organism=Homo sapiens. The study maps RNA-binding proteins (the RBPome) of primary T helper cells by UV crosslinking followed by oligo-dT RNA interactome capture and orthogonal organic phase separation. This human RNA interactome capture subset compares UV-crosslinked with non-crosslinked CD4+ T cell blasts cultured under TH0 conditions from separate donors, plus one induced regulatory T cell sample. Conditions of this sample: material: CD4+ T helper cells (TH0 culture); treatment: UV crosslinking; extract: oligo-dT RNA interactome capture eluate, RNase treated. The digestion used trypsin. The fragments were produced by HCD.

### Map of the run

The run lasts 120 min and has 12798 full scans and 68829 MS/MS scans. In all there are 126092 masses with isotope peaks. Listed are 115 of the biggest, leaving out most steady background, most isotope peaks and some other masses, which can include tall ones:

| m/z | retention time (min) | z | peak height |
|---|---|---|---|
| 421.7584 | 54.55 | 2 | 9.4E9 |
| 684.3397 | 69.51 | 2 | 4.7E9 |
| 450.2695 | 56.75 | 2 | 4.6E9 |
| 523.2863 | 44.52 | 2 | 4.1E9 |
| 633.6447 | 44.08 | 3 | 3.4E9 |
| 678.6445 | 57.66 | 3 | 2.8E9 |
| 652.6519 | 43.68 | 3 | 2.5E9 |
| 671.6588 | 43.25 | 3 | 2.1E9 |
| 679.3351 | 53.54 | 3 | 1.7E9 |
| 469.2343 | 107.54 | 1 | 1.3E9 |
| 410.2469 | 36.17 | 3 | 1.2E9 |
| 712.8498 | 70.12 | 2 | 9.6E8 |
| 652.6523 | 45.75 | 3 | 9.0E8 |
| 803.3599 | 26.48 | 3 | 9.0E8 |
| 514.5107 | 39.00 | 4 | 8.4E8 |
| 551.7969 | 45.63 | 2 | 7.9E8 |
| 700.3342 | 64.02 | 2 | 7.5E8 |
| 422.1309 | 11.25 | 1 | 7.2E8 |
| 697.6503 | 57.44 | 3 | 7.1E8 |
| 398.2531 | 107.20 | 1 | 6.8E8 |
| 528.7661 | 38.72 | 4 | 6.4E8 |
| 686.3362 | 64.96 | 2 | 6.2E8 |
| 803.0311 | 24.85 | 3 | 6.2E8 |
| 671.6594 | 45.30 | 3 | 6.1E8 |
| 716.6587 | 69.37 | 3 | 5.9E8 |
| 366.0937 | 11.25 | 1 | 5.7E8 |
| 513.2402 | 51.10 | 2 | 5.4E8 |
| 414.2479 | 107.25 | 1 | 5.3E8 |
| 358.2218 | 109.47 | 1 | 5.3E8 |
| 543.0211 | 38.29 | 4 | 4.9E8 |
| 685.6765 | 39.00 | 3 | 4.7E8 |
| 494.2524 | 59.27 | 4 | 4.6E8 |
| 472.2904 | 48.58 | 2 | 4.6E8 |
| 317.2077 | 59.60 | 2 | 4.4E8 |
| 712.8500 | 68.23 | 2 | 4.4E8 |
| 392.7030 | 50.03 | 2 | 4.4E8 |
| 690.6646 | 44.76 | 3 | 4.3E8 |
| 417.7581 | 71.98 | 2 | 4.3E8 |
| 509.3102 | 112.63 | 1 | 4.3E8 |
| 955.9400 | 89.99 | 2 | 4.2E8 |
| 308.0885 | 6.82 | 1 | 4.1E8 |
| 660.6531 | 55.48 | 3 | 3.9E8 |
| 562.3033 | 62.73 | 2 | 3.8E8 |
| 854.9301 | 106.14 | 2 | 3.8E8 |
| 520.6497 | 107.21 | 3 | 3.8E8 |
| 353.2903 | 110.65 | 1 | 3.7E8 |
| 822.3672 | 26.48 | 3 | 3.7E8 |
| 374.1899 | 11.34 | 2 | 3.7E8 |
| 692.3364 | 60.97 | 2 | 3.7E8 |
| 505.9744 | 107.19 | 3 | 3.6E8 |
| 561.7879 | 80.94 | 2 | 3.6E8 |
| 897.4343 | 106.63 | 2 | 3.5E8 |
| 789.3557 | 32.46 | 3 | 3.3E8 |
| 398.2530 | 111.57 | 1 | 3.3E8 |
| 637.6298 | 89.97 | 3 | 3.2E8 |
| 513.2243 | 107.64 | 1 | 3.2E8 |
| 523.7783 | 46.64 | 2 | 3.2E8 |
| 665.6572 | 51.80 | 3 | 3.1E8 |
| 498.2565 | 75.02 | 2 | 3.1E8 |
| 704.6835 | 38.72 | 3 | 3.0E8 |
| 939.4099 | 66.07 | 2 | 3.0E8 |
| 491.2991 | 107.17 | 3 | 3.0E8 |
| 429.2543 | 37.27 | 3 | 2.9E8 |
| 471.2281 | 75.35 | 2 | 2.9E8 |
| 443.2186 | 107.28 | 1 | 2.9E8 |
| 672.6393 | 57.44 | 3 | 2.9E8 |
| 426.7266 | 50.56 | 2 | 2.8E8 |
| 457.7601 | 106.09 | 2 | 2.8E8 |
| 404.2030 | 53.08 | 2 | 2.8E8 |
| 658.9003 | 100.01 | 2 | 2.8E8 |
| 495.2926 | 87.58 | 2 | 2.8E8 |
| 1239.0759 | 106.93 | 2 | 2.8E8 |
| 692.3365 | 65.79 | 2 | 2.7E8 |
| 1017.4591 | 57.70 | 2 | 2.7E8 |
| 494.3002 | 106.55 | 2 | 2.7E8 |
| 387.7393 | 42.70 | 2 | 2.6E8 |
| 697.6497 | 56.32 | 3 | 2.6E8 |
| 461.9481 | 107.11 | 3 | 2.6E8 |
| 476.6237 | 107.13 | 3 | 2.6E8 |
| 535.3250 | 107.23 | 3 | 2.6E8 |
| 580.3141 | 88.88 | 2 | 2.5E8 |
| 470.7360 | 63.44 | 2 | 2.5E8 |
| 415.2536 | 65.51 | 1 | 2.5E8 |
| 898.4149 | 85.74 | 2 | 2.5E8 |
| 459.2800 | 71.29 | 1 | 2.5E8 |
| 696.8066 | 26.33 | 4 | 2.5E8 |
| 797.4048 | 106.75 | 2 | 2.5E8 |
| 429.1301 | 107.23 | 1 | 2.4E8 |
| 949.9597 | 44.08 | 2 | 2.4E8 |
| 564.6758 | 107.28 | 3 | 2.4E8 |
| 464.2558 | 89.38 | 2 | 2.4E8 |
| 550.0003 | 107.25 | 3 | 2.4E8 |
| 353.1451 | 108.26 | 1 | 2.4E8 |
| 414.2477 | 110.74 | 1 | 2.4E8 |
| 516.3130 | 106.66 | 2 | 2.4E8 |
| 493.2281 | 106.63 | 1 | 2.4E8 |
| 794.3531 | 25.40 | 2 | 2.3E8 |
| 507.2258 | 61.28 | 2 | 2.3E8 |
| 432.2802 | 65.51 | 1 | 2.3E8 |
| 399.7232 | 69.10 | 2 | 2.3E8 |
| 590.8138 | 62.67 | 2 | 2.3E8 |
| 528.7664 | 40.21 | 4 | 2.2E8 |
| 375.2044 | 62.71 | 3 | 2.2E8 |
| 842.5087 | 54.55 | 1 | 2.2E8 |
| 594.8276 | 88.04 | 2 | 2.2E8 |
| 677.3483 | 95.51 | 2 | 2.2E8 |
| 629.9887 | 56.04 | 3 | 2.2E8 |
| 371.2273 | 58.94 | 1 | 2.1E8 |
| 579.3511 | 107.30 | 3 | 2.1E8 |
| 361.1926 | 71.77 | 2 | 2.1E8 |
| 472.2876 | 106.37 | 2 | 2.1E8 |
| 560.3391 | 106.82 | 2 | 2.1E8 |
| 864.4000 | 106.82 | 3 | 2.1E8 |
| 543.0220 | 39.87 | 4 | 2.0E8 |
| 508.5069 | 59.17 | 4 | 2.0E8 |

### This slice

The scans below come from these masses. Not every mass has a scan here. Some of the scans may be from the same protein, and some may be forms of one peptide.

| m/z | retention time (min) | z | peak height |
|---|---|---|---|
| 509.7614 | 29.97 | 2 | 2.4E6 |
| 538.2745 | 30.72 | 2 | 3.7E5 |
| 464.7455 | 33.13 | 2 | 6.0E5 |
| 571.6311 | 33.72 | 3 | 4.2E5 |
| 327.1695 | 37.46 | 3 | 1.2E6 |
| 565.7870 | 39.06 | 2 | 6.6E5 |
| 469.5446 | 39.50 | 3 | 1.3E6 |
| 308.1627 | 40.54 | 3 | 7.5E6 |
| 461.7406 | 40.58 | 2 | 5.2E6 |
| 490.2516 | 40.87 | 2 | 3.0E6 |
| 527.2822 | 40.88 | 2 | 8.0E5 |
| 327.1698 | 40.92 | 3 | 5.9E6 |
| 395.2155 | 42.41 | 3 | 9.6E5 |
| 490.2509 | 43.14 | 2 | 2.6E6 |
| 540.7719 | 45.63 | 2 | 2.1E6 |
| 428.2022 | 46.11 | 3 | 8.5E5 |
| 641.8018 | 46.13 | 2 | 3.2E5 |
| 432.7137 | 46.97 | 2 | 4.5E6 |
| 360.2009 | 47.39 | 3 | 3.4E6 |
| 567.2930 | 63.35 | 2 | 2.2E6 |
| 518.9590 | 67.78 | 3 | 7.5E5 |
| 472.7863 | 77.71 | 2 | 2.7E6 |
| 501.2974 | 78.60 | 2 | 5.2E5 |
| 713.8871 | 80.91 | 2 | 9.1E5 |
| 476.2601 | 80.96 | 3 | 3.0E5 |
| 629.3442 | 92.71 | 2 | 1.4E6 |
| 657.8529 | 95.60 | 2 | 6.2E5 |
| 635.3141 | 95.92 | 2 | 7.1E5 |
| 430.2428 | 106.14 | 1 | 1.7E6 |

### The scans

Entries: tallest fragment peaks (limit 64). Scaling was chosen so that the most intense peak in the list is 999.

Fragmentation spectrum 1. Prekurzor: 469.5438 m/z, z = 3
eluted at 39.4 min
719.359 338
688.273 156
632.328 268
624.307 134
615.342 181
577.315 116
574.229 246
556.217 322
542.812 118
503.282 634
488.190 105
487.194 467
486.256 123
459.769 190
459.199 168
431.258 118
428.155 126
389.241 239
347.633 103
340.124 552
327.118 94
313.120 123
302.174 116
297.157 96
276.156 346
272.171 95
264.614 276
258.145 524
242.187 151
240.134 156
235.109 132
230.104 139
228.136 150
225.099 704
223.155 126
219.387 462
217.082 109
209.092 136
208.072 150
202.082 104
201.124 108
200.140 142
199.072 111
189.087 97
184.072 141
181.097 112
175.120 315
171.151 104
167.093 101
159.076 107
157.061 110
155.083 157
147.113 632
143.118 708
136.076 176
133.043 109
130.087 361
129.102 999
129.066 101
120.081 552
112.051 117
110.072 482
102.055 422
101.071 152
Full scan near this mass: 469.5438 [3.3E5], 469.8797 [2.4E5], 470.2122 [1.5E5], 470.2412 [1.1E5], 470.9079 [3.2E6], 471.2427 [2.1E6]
Possible peptides:
- SHDFSNSENLEK - high
Peak identities: y1-H2O = 129.10, b2 = 225.10, y4 = 503.28, y1 = 147.11, imm F = 120.08, b3 = 340.12, y2-H2O = 258.15, imm H = 110.07, b4 = 487.19, imm E = 102.06, y1-NH3 = 130.09, y2 = 276.16, y6 = 719.36, b5-H2O = 556.22, y5 = 632.33, b5 = 574.23, y3 = 389.24, a4 = 459.20, b6 = 688.27, internal-NL = 228.14, internal-NL-CO = 200.14, internal-SN-H2O = 184.07, internal-FS = 235.11, y4-NH3 = 486.26, internal-SE-H2O = 199.07, internal-SE = 217.08, internal-SN = 202.08, internal-SE-CO = 189.09

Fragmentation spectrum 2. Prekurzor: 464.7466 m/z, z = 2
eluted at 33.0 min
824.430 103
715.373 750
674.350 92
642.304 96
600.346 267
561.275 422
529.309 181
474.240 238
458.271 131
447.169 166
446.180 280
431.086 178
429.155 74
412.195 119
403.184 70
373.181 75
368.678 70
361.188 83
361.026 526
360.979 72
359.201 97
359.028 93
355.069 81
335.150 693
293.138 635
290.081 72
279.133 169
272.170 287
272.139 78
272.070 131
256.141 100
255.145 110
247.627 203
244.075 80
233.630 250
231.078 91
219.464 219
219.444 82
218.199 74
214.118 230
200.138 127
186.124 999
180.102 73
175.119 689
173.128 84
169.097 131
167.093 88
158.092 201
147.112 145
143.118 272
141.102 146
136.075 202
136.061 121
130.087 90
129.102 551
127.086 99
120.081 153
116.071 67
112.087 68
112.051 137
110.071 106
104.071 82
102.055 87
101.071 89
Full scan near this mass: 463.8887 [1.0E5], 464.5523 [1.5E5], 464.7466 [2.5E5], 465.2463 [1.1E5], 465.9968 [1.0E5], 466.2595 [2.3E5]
Possible peptides:
- NVDAAVSPR - high
Peak identities: a2 = 186.12, y7 = 715.37, y1 = 175.12, y2 = 272.17, y6 = 600.35, b2 = 214.12, y1-NH3 = 158.09, y5 = 529.31, y4 = 458.27, y2-NH3 = 255.15, y3 = 359.20, imm R-NH3 = 112.09

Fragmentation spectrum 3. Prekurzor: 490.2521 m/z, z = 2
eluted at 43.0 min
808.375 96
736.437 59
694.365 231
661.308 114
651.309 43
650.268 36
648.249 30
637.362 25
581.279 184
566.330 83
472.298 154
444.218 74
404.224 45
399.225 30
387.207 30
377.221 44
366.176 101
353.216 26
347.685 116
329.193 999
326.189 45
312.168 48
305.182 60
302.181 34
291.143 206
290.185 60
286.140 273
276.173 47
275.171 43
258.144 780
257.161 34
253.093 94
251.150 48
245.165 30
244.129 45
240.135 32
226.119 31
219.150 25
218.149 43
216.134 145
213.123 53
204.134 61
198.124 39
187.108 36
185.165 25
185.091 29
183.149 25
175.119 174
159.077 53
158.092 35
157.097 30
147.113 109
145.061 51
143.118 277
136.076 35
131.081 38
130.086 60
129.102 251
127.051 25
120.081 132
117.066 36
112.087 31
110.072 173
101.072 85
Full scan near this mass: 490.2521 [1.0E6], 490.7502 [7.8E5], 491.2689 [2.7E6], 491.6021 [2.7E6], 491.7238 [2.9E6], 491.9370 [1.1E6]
Possible peptides:
- [+57.0215]-DIIHDPGR - low
- D[+57.0215]IIHDPGR - low
Positional isomers that this scan does not fully resolve.
Peak identities for the leading candidate: y3 = 329.19, a2 = 258.14, b2 = 286.14, y6 = 694.37, y5^2+ = 291.14, y5 = 581.28, y1 = 175.12, imm H = 110.07, y6^2+ = 347.69, internal-IHD = 366.18, internal-HD = 253.09, y4 = 444.22, a1 = 145.06, internal-IH = 251.15, y3-NH3 = 312.17, y7^2+ = 404.22, b5 = 651.31, y1-NH3 = 158.09, imm R-NH3 = 112.09, b3 = 399.23

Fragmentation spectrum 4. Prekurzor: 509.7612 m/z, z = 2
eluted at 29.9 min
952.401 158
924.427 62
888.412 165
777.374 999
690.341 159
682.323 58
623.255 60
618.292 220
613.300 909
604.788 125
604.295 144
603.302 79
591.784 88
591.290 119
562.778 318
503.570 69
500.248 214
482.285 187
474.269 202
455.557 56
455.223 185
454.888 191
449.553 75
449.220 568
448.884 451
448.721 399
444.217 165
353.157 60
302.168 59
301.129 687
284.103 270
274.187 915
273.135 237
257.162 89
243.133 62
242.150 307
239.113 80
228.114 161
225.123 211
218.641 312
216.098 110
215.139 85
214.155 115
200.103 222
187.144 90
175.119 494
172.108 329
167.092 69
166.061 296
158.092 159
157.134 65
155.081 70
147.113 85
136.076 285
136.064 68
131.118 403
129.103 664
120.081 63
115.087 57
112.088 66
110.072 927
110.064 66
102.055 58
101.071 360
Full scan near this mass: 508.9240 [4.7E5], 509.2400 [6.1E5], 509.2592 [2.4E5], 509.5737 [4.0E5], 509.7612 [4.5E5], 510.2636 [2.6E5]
Possible peptides:
- LQSSEAEVR - high
Peak identities: y7 = 777.37, y2 = 274.19, y1 = 175.12, imm Q = 101.07, b2 = 242.15, b2-NH3 = 225.12, y4 = 474.27, y8-H2O^2+ = 444.22, y8-NH3 = 888.41, y1-NH3 = 158.09, y6 = 690.34, a2 = 214.16, y2-NH3 = 257.16, imm R-NH3 = 112.09, imm E = 102.06

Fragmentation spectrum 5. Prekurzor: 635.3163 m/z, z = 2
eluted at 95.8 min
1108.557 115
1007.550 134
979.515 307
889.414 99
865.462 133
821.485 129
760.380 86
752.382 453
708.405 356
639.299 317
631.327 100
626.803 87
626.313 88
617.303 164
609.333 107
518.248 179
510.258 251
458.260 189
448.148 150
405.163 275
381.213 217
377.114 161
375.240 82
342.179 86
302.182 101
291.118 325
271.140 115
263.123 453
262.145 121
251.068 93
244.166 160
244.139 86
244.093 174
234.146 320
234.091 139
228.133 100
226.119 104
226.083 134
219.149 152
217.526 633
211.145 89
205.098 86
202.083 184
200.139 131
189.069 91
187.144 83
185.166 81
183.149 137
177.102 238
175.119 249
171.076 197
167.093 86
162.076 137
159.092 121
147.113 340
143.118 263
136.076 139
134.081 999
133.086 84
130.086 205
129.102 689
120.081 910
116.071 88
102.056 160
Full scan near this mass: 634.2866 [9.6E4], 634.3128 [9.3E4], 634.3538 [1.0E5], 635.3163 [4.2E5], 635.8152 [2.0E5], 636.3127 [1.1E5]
Possible peptides:
- C[+57.0215]TDAIVSFISR as its M+1 isotope - medium
Peak identities: imm F = 120.08, y6 = 708.41, y1 = 175.12, b3 = 377.11, b4 = 448.15, a2 = 234.09, y9 = 1007.55, y7 = 821.49, y5 = 609.33, prec-NH3^2+ = 626.31, y2-H2O = 244.14, y3 = 375.24

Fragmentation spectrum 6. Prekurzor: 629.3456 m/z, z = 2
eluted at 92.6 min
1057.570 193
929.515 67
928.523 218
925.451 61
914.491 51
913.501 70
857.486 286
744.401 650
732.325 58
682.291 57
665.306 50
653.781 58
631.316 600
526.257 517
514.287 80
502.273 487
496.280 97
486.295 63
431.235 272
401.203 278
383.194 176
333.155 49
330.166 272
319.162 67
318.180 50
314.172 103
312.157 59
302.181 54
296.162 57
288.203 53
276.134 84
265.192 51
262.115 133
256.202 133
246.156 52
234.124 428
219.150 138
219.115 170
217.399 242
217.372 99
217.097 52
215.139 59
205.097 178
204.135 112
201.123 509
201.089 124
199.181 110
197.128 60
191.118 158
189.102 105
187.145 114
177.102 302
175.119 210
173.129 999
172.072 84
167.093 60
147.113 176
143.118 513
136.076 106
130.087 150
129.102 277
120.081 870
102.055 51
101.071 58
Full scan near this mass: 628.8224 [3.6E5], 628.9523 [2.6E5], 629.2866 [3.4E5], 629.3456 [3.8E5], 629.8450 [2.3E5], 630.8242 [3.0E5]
Possible peptides:
- SIEALLEAGQAR - high
Peak identities: a2 = 173.13, y7 = 744.40, y6 = 631.32, b2 = 201.12, y5 = 502.27, y8 = 857.49, b4 = 401.20, b3 = 330.17, y4 = 431.24, y9 = 928.52, y1 = 175.12, y10 = 1057.57, b4-H2O = 383.19, internal-EA = 201.09, internal-IEA = 314.17, b5-H2O = 496.28, b5 = 514.29, a5 = 486.30, b3-H2O = 312.16, imm Q = 101.07, internal-IEA-H2O = 296.16, y2 = 246.16, imm E = 102.06

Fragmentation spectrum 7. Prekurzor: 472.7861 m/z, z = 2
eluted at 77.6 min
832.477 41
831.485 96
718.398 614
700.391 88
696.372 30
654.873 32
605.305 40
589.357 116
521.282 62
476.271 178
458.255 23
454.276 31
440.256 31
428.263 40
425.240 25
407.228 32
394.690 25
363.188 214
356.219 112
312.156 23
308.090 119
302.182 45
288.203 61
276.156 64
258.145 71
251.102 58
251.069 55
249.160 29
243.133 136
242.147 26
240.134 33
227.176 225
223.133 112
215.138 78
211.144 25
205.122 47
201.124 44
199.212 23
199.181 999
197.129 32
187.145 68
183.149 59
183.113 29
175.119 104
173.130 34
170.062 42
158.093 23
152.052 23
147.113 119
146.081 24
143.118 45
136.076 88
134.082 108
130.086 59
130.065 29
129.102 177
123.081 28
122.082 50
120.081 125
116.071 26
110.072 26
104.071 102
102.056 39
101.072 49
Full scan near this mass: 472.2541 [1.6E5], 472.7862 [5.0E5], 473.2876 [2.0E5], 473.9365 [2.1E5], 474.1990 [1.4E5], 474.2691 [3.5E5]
Possible peptides:
- LIEILSEK - high
Peak identities: a2 = 199.18, y6 = 718.40, b2 = 227.18, y3 = 363.19, y4 = 476.27, y1-H2O = 129.10, internal-IE = 243.13, y1 = 147.11, y5 = 589.36, b3 = 356.22, y7 = 831.49, y6-H2O = 700.39, internal-IE-CO = 215.14, y2-H2O = 258.15, y2 = 276.16, y1-NH3 = 130.09, internal-LS = 201.12, imm E = 102.06, internal-LS-CO = 173.13, internal-LS-H2O = 183.11

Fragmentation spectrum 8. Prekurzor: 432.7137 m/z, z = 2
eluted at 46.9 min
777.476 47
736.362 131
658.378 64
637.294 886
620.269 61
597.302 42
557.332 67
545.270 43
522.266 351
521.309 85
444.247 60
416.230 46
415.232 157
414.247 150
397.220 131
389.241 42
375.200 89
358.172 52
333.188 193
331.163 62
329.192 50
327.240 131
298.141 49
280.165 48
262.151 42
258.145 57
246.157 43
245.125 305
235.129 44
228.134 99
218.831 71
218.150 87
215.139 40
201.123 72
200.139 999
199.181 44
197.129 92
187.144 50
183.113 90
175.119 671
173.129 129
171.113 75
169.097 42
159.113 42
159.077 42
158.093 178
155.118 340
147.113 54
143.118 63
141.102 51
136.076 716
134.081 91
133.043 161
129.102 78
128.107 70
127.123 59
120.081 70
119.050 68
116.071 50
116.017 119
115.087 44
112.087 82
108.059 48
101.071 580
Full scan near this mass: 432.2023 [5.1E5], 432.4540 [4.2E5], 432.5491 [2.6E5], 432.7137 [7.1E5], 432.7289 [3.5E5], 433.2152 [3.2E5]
Possible peptides:
- [+57.0215]-AVDFAER - fairly high
Peak identities: a2 = 200.14, y5 = 637.29, y1 = 175.12, a1 = 101.07, y4 = 522.27, y1-NH3 = 158.09, y6 = 736.36, b2 = 228.13, y3 = 375.20, imm R-NH3 = 112.09, imm F = 120.08, y5-NH3 = 620.27, y3-NH3 = 358.17

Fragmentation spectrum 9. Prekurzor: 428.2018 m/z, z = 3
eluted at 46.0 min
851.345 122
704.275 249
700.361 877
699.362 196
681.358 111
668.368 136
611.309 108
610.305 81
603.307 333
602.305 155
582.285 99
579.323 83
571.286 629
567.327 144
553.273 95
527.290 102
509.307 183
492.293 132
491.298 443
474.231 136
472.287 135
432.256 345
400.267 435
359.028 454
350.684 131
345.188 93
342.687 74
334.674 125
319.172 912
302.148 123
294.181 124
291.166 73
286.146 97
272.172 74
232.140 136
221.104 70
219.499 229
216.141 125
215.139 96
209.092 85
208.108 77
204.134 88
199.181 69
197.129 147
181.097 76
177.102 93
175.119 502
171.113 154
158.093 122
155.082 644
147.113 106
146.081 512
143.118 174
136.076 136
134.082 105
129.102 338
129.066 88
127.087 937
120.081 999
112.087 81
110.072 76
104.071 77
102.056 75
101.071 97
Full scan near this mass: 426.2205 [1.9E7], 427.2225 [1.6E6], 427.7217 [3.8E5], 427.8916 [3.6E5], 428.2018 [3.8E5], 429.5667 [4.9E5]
Possible peptides:
- KEEDSDFISGR - high
Peak identities: imm F = 120.08, y3 = 319.17, y1 = 175.12, y4 = 432.26, b6 = 704.28, y2 = 232.14, y3-NH3 = 302.15, b7 = 851.35, y1-NH3 = 158.09, y5 = 579.32, imm R-NH3 = 112.09, imm E = 102.06

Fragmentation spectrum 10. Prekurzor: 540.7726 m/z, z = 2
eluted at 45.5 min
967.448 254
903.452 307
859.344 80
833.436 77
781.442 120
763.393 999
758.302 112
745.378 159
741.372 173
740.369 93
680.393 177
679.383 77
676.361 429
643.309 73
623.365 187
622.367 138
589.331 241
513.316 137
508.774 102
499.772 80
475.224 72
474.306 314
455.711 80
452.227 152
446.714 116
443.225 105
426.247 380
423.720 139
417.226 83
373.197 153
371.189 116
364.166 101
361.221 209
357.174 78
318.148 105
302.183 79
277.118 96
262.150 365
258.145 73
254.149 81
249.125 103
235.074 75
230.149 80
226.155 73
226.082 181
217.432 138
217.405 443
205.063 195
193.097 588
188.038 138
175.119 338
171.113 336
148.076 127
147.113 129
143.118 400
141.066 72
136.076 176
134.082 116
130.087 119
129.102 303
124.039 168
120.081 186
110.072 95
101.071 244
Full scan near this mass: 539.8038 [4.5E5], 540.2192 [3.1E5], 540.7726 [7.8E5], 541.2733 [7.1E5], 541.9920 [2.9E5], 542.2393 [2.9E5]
Possible peptides:
- LGM[+15.9949]SSDLVSR - high
Peak identities: y7 = 763.39, y6 = 676.36, a2 = 143.12, y2 = 262.15, y1 = 175.12, b2 = 171.11, y4 = 474.31, y9-CH4SO = 903.45, y9 = 967.45, y5 = 589.33, y3 = 361.22, y7-H2O = 745.38, y7-H2O^2+ = 373.20, y8-CH4SO^2+ = 423.72, y8-H2O^2+ = 446.71, b3 = 318.15, prec-CH4SO^2+ = 508.77, b3-CH4SO = 254.15, y8^2+ = 455.71, y9-H2O^2+ = 475.22

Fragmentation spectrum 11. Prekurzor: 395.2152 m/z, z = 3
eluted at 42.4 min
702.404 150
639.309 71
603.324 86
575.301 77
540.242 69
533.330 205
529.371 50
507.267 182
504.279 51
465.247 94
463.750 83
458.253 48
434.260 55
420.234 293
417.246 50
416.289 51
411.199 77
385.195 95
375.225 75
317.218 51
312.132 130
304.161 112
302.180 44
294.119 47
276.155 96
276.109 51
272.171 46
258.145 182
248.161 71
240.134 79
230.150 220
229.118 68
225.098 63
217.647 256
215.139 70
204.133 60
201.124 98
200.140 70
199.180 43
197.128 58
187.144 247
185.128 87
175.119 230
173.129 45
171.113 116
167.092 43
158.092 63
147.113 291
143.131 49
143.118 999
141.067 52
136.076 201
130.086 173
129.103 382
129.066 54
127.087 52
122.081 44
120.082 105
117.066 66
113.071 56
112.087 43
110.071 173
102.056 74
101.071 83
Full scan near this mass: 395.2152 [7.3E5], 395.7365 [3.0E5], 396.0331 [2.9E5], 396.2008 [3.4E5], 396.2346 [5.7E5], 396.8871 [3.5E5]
Possible peptides:
- GLSSHVEVVEK - high
Peak identities: a2 = 143.12, y1-H2O = 129.10, y7^2+ = 420.23, y1 = 147.11, a3 = 230.15, y9^2+ = 507.27, b3 = 258.15, y1-NH3 = 130.09, imm H = 110.07, y6 = 702.40, internal-SSH = 312.13, b2 = 171.11, internal-LS = 201.12, y2 = 276.16, internal-HVEV = 465.25, y8^2+ = 463.75, b3-H2O = 240.13, internal-SSHV = 411.20, y3 = 375.23, imm E = 102.06, internal-VE = 229.12, internal-SH = 225.10, internal-SSH-H2O = 294.12, internal-LS-CO = 173.13

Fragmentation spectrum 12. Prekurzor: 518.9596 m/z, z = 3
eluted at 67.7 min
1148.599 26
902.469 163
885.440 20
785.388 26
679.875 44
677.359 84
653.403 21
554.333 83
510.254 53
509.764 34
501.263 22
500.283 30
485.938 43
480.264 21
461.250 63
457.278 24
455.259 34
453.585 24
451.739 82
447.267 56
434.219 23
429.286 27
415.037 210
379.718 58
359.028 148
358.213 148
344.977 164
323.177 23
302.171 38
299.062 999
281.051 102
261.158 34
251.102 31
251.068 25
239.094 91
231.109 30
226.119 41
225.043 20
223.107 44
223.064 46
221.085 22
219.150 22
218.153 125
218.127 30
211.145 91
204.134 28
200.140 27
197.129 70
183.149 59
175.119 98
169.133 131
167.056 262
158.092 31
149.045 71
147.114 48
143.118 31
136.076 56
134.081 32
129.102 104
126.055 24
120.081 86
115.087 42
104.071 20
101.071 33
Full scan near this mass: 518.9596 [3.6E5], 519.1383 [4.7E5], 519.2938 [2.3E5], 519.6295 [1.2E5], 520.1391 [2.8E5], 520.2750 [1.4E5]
Possible peptides:
- VPPLFVPQGTSERK - fairly high
Peak identities: y8 = 902.47, a2 = 169.13, y1-H2O = 129.10, imm F = 120.08, y6 = 677.36, b5 = 554.33, y8^2+ = 451.74, b2 = 197.13, y1 = 147.11, y12^2+ = 679.88, y13^3+ = 485.94, imm Q = 101.07, y10 = 1148.60, y12^3+ = 453.59, b6 = 653.40, y8-NH3 = 885.44

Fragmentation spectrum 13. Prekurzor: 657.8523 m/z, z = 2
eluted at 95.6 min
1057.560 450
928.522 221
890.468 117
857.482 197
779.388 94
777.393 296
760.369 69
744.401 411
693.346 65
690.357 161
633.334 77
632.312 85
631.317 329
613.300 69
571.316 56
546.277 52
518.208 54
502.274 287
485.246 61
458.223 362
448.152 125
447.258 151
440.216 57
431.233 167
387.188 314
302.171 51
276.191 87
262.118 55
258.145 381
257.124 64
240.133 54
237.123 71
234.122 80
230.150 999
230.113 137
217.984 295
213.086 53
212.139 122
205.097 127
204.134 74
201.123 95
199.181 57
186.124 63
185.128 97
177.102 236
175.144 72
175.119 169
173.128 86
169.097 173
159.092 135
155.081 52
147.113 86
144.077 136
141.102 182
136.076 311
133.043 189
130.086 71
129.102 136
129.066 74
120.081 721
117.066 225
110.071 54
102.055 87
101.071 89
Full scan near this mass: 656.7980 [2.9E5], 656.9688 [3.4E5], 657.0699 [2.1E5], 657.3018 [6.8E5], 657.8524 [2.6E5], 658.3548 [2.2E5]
Compared with scan 6, the neutral mass is about 57.01 Da heavier. The peaks in common include that scan's y1, y4, y5, y6, y7, y8, y9 and y10. Shifted by that mass: scan 6's b2 to 258.15, b3 to 387.19, b4 to 458.22.
Possible peptides:
- [+57.0215]-SIEALLEAGQAR - medium
Peak identities: a2 = 230.15, y10 = 1057.56, y7 = 744.40, b2 = 258.15, b4 = 458.22, y6 = 631.32, b3 = 387.19, y5 = 502.27, a1 = 117.07, y9 = 928.52, y8 = 857.48, y1 = 175.12, y4 = 431.23, internal-AL = 185.13, imm Q = 101.07, imm E = 102.06, internal-AG = 129.07, y6-H2O = 613.30, internal-AGQ = 257.12, y5-NH3 = 485.25, b4-H2O = 440.22, b5 = 571.32, b2-H2O = 240.13

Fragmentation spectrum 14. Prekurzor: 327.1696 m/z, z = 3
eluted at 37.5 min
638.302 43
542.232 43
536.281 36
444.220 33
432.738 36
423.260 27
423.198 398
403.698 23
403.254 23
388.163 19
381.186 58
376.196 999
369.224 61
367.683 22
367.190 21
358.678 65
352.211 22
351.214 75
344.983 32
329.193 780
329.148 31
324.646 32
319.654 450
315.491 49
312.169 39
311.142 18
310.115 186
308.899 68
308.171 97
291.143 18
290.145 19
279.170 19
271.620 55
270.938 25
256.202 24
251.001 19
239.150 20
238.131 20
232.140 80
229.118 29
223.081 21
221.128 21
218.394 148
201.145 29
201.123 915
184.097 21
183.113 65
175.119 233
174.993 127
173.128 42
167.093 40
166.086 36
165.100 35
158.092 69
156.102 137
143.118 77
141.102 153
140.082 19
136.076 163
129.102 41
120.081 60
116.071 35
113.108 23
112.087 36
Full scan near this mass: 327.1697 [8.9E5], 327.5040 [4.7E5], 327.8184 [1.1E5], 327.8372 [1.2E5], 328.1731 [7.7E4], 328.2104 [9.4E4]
Possible peptides:
- DIIH[+57.0215]DPGR - medium
Peak identities: y6^2+ = 376.20, a2 = 201.12, y3 = 329.19, y5^2+ = 319.65, internal-IH[+57.0215]D = 423.20, y1 = 175.12, internal-H[+57.0215]D = 310.12, internal-IH[+57.0215] = 308.17, y2 = 232.14, y1-NH3 = 158.09, y5 = 638.30, y3-NH3 = 312.17, imm R-NH3 = 112.09, y7^2+ = 432.74, b4 = 536.28, y3^2+ = 165.10, y4 = 444.22, b2 = 229.12, y6-NH3^2+ = 367.68, y6-H2O^2+ = 367.19, y5-NH3^2+ = 311.14

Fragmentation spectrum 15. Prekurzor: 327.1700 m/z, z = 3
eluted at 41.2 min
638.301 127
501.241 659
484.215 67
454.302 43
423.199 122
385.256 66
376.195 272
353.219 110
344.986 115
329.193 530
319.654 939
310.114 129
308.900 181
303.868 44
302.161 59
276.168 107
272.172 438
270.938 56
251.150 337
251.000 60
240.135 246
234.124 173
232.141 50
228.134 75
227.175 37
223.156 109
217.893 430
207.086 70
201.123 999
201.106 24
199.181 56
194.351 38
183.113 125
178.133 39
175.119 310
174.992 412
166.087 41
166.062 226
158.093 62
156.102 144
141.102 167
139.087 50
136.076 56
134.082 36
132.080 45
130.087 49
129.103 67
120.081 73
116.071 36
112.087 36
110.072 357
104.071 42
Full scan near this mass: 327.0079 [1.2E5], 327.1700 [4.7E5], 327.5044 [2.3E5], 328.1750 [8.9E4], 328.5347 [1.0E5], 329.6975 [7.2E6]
Possible peptides:
- DIIHD[+57.0215]PGR - fairly high
Peak identities: a2 = 201.12, y5^2+ = 319.65, y4 = 501.24, y3 = 329.19, imm H = 110.07, internal-IH = 251.15, y1 = 175.12, y6^2+ = 376.20, b4^2+ = 240.14, internal-HD[+57.0215] = 310.11, y5 = 638.30, internal-IHD[+57.0215] = 423.20, internal-IH-CO = 223.16, y4-NH3 = 484.22, y1-NH3 = 158.09, internal-II-CO = 199.18, y2 = 232.14, internal-II = 227.18, imm R-NH3 = 112.09

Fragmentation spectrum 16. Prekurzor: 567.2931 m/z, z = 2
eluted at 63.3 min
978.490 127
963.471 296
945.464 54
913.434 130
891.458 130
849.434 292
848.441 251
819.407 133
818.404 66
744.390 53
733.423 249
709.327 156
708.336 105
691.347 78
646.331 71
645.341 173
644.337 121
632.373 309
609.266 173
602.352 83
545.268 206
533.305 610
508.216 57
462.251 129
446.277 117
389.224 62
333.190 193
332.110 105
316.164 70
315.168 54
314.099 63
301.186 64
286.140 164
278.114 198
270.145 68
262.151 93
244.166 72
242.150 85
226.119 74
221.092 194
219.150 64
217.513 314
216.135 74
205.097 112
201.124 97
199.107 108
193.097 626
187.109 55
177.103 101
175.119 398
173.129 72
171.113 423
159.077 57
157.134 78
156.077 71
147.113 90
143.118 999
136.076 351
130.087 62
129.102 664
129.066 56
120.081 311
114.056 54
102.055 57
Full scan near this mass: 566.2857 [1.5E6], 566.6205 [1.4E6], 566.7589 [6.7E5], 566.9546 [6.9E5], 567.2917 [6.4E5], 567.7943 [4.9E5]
Possible peptides:
- GLDDTVSIASR - high
Peak identities: a2 = 143.12, y5 = 533.31, b2 = 171.11, y1 = 175.12, y6 = 632.37, y9 = 963.47, y8 = 848.44, y7 = 733.42, y3 = 333.19, b3 = 286.14, y4 = 446.28, internal-DDT = 332.11, y2 = 262.15, y3-NH3 = 316.16, internal-DDT-H2O = 314.10, y9-H2O = 945.46

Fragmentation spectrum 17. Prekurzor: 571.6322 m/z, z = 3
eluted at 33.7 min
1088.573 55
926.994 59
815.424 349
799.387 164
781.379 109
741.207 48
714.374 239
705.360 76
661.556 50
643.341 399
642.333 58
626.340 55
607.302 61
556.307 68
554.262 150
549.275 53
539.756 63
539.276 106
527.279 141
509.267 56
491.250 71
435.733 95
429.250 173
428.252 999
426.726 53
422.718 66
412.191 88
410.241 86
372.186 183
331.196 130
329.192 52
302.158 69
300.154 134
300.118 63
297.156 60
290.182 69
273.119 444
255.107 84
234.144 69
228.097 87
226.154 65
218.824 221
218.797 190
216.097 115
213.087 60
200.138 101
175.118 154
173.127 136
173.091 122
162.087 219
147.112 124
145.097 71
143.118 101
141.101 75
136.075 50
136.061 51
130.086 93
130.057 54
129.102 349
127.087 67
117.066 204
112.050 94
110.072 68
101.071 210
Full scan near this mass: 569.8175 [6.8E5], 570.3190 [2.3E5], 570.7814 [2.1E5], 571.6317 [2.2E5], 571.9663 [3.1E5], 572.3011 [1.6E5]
Possible peptides:
- [+57.0215]-SQVKPDSVTASQPPSK - medium
Peak identities: y4 = 428.25, b2 = 273.12, y6 = 643.34, y1-H2O = 129.10, y8 = 815.42, y7 = 714.37, imm Q = 101.07, a1 = 117.07, b3 = 372.19, b7 = 799.39, y3 = 331.20, y1 = 147.11, internal-TA = 173.09, internal-SQ = 216.10, b7-H2O = 781.38, y5-NH3 = 539.28, y1-NH3 = 130.09, y4-H2O = 410.24, b2-H2O = 255.11, internal-TA-CO = 145.10, b9-H2O^2+ = 491.25, y2 = 234.14, y5 = 556.31, internal-KP = 226.15, internal-PDS = 300.12, y12^2+ = 607.30, internal-PD = 213.09

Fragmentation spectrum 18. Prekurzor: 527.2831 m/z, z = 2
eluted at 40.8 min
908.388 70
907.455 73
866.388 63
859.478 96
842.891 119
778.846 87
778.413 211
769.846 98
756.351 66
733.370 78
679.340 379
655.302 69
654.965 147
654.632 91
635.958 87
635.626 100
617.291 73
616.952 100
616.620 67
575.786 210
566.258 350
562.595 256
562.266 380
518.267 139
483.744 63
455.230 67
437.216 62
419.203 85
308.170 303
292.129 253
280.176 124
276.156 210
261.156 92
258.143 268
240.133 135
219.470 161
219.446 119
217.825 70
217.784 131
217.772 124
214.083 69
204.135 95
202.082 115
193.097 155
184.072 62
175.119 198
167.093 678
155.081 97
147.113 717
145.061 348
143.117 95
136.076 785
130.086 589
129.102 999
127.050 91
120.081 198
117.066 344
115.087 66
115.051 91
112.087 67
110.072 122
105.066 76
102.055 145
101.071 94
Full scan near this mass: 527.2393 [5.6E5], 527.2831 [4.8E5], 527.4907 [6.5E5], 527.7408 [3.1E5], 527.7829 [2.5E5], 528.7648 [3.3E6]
Possible peptides:
- H[+57.0215]LEEIVEK - medium
- [+57.0215]-HLEEIVEK - very low
Positional isomers that this scan does not fully resolve.
Peak identities for the leading candidate: y1-H2O = 129.10, y1 = 147.11, a1 = 167.09, y1-NH3 = 130.09, b5 = 679.34, b4 = 566.26, b2 = 308.17, y2-H2O = 258.14, b6 = 778.41, y2 = 276.16, imm E = 102.06, a2 = 280.18, imm H = 110.07, y7 = 859.48, b3-H2O = 419.20, b7 = 907.46, b3 = 437.22

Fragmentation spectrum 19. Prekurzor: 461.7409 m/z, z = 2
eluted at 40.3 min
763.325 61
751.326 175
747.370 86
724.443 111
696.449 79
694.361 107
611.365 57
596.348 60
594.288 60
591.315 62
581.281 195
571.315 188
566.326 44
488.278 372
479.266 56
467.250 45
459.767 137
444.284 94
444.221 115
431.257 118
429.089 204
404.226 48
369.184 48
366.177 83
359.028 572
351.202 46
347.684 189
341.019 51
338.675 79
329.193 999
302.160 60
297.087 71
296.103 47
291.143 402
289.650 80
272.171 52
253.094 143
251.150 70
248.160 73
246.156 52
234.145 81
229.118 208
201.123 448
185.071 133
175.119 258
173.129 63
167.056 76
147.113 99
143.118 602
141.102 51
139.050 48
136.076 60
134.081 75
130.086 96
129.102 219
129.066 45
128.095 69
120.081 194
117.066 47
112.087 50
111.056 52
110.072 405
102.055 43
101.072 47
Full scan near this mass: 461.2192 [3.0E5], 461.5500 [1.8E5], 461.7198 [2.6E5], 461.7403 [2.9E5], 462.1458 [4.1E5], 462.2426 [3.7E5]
Against scan 15, the neutral mass is about 57.02 Da lighter. The peaks in common include that scan's y1 and y3. Shifted by that mass, divided by the ion's charge: that scan's y4 to 444.22, y5 to 581.28, y5^2+ to 291.14, y6^2+ to 347.68.
Possible peptides:
- DIIHDPGR - high
Peak identities: y3 = 329.19, a2 = 201.12, imm H = 110.07, y5^2+ = 291.14, y1 = 175.12, b2 = 229.12, y5 = 581.28, y6^2+ = 347.68, y4 = 444.22, y6 = 694.36, internal-IHD = 366.18, y6-H2O^2+ = 338.68, b5 = 594.29, b4 = 479.27, imm R-NH3 = 112.09, y7^2+ = 404.23

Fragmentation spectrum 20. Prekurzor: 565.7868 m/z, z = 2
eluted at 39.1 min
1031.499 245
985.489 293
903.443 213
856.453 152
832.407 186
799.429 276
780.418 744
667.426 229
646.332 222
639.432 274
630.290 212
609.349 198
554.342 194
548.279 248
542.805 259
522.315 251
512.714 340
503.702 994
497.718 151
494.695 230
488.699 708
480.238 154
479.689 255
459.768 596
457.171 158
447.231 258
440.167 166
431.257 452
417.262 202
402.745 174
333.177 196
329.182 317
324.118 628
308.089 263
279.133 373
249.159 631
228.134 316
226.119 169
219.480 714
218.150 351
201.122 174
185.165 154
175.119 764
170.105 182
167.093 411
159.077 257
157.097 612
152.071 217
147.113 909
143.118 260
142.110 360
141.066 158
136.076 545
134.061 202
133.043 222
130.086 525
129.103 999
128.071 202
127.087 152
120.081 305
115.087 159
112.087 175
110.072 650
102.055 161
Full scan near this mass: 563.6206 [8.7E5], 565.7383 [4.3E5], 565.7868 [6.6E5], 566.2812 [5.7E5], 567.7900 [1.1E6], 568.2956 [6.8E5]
Possible peptides:
- VGAAE[+57.0215]EELQK - low
- VGAAEEE[+57.0215]LQK - very low
- VGAAEE[+57.0215]ELQK - very low
Positional isomers that this scan does not fully resolve.
Peak identities for the leading candidate: a2 = 129.10, y1 = 147.11, b2 = 157.10, y1-NH3 = 130.09, b3 = 228.13, y9 = 1031.50, y5 = 646.33, y7 = 903.44, y6 = 832.41, imm E = 102.06

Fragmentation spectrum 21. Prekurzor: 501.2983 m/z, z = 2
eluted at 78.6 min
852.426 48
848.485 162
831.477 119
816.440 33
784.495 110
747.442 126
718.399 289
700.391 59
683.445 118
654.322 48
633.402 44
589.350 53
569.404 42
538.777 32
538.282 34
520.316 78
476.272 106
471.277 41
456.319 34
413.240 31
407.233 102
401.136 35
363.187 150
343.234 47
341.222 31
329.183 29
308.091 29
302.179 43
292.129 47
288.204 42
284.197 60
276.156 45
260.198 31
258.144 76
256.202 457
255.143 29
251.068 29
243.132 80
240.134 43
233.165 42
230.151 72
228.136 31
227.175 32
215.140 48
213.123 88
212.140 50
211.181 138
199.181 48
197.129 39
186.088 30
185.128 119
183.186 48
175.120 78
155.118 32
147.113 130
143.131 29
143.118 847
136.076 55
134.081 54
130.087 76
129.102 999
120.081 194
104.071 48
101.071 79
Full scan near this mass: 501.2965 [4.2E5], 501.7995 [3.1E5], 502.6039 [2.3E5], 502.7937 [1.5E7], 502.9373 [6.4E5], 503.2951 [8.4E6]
Against scan 7, this peptide measures about 57.02 Da heavier. The peaks in common include scan 7's y1, y2, y3, y4, y5, y6 and y7. Shifted by that mass: scan 7's b2 to 284.20, b3 to 413.24.
Possible peptides:
- [+57.0215]-LIEILSEK - fairly high
Peak identities: y1-H2O = 129.10, a1 = 143.12, a2 = 256.20, y6 = 718.40, y3 = 363.19, y1 = 147.11, y7 = 831.48, y4 = 476.27, internal-IE = 243.13, y2-H2O = 258.14, y1-NH3 = 130.09, b2 = 284.20, y6-H2O = 700.39, y5 = 589.35, internal-IL-CO = 199.18, internal-IE-CO = 215.14, y2 = 276.16, internal-IL = 227.18, b3 = 413.24

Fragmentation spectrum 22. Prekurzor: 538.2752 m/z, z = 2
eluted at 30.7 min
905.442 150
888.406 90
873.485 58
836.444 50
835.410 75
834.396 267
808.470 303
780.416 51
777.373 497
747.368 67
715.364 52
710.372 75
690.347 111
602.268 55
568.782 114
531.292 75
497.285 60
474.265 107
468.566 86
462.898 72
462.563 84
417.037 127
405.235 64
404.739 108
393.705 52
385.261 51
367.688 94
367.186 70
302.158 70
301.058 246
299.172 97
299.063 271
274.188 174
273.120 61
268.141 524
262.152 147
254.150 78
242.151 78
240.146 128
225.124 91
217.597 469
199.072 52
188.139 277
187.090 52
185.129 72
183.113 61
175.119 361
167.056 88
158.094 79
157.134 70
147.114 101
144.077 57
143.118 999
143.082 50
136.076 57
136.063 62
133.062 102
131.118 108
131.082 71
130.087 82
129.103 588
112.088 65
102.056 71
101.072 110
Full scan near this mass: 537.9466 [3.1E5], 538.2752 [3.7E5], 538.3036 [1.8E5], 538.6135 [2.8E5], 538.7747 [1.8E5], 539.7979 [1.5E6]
Against scan 4, this peptide measures about 57.03 Da heavier. Shared peaks include that scan's y1, y2, y4, y6 and y7. Moved by the same mass: scan 4's b2 to 299.17.
Possible peptides:
- [+57.0215]-LQSSEAEVR - fairly high
Peak identities: a1 = 143.12, y7 = 777.37, y1 = 175.12, y2 = 274.19, y8 = 905.44, y6 = 690.35, imm Q = 101.07, y4 = 474.27, b2 = 299.17, y8-NH3 = 888.41, y1-NH3 = 158.09, imm E = 102.06, y5^2+ = 302.16, imm R-NH3 = 112.09, b5 = 602.27

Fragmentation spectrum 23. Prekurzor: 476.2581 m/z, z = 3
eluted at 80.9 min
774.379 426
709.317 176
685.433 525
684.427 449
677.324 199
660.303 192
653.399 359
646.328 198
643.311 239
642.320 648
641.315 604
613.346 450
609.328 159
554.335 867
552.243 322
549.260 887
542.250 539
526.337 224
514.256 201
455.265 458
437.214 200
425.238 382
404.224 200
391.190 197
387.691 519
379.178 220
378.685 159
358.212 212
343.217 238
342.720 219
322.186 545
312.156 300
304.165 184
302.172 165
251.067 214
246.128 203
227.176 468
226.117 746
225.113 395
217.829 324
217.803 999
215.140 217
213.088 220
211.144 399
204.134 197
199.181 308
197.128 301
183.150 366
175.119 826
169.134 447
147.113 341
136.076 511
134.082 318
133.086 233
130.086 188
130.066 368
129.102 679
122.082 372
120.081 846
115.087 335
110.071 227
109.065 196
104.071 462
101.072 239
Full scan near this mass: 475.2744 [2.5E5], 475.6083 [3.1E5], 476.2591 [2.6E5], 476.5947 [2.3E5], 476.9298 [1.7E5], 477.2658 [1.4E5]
Against scan 12, the neutral mass is about 128.10 Da lighter. Recurring here: that scan's b2, b5 and b6. Shifted by that mass, divided by the ion's charge: that scan's y6 to 549.26 (y5 here), y8 to 774.38 (y7 here), y8^2+ to 387.69 (y7^2+ here).
Possible peptides:
- VPPLFVPQGTSER - fairly high
Peak identities: y5 = 549.26, b5 = 554.34, imm F = 120.08, y1 = 175.12, y7^2+ = 387.69, internal-PPLF = 455.27, a2 = 169.13, y7 = 774.38, b6 = 653.40, b2 = 197.13, imm Q = 101.07, a5 = 526.34, y7-NH3^2+ = 379.18, internal-PLF = 358.21, y6 = 677.32, y3 = 391.19, y6-NH3 = 660.30, y2 = 304.17, y7-H2O^2+ = 378.69

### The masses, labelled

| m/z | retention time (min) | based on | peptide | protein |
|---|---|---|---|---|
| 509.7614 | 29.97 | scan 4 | LQSSEAEVR | RRBP1 |
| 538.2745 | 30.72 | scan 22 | [+57.0215]-LQSSEAEVR | RRBP1 |
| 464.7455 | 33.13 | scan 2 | NVDAAVSPR | SPEN |
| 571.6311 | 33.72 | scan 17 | [+57.0215]-SQVKPDSVTASQPPSK (uncertain) | SPEN, if the peptide is right |
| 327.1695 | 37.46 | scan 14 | DIIH[+57.0215]DPGR (uncertain) | RPL8, if the peptide is right |
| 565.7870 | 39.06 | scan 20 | VGAAE[+57.0215]EELQK (uncertain) | RRBP1, if the peptide is right |
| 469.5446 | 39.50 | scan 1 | SHDFSNSENLEK | PARP12 |
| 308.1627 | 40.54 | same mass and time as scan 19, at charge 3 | DIIHDPGR | RPL8 |
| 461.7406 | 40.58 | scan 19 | DIIHDPGR | RPL8 |
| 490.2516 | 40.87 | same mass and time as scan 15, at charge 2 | DIIHD[+57.0215]PGR | RPL8 |
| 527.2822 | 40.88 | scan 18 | H[+57.0215]LEEIVEK (site uncertain) | RRBP1 |
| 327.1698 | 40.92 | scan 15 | DIIHD[+57.0215]PGR | RPL8 |
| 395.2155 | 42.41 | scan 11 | GLSSHVEVVEK | SPEN |
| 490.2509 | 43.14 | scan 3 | [+57.0215]-DIIHDPGR (site uncertain) | RPL8 |
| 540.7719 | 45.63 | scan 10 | LGM[+15.9949]SSDLVSR | PARP12 |
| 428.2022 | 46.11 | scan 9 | KEEDSDFISGR | SPEN |
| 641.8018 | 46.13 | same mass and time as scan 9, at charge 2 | KEEDSDFISGR | SPEN |
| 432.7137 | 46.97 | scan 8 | [+57.0215]-AVDFAER | RPL8 |
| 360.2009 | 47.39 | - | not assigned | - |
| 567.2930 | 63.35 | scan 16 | GLDDTVSIASR | SPEN |
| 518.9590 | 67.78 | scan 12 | VPPLFVPQGTSERK | PARP12 |
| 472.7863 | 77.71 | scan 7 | LIEILSEK | RRBP1 |
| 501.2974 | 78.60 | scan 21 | [+57.0215]-LIEILSEK | RRBP1 |
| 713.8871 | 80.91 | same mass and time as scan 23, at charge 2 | VPPLFVPQGTSER | PARP12 |
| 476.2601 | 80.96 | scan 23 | VPPLFVPQGTSER | PARP12 |
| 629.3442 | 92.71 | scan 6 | SIEALLEAGQAR | RRBP1 |
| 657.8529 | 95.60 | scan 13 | [+57.0215]-SIEALLEAGQAR (uncertain) | RRBP1, if the peptide is right |
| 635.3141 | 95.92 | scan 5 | C[+57.0215]TDAIVSFISR as its M+1 isotope (uncertain) | HELZ2, if the peptide is right |
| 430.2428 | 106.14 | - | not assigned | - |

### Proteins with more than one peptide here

- Scans 1, 10, 12 and 23: 4 peptides of Protein mono-ADP-ribosyltransferase PARP12 (PARP12, Q9H0J9). These scans cover residues 198-209, 213-222 and 243-256 of its 701 residues.
- Scans 2, 9, 11 and 16: 4 peptides of Msx2-interacting protein (SPEN, Q96T58). These scans cover residues 90-100, 944-954, 1549-1559 and 2095-2103 of its 3664 residues. Scan 17 may belong here too.
- Scans 3, 8, 15 and 19: 2 peptides of Large ribosomal subunit protein uL2 (RPL8, P62917). These scans cover residues 31-37 and 47-54 of its 257 residues. Scan 14 may belong here too.
- Scans 4, 6, 7, 18, 21 and 22: 4 peptides of Ribosome-binding protein 1 (RRBP1, Q9P2E9). These scans cover residues 670-677, 922-930, 959-970 and 1176-1183 of its 1410 residues. Scans 13 and 20 may belong here too.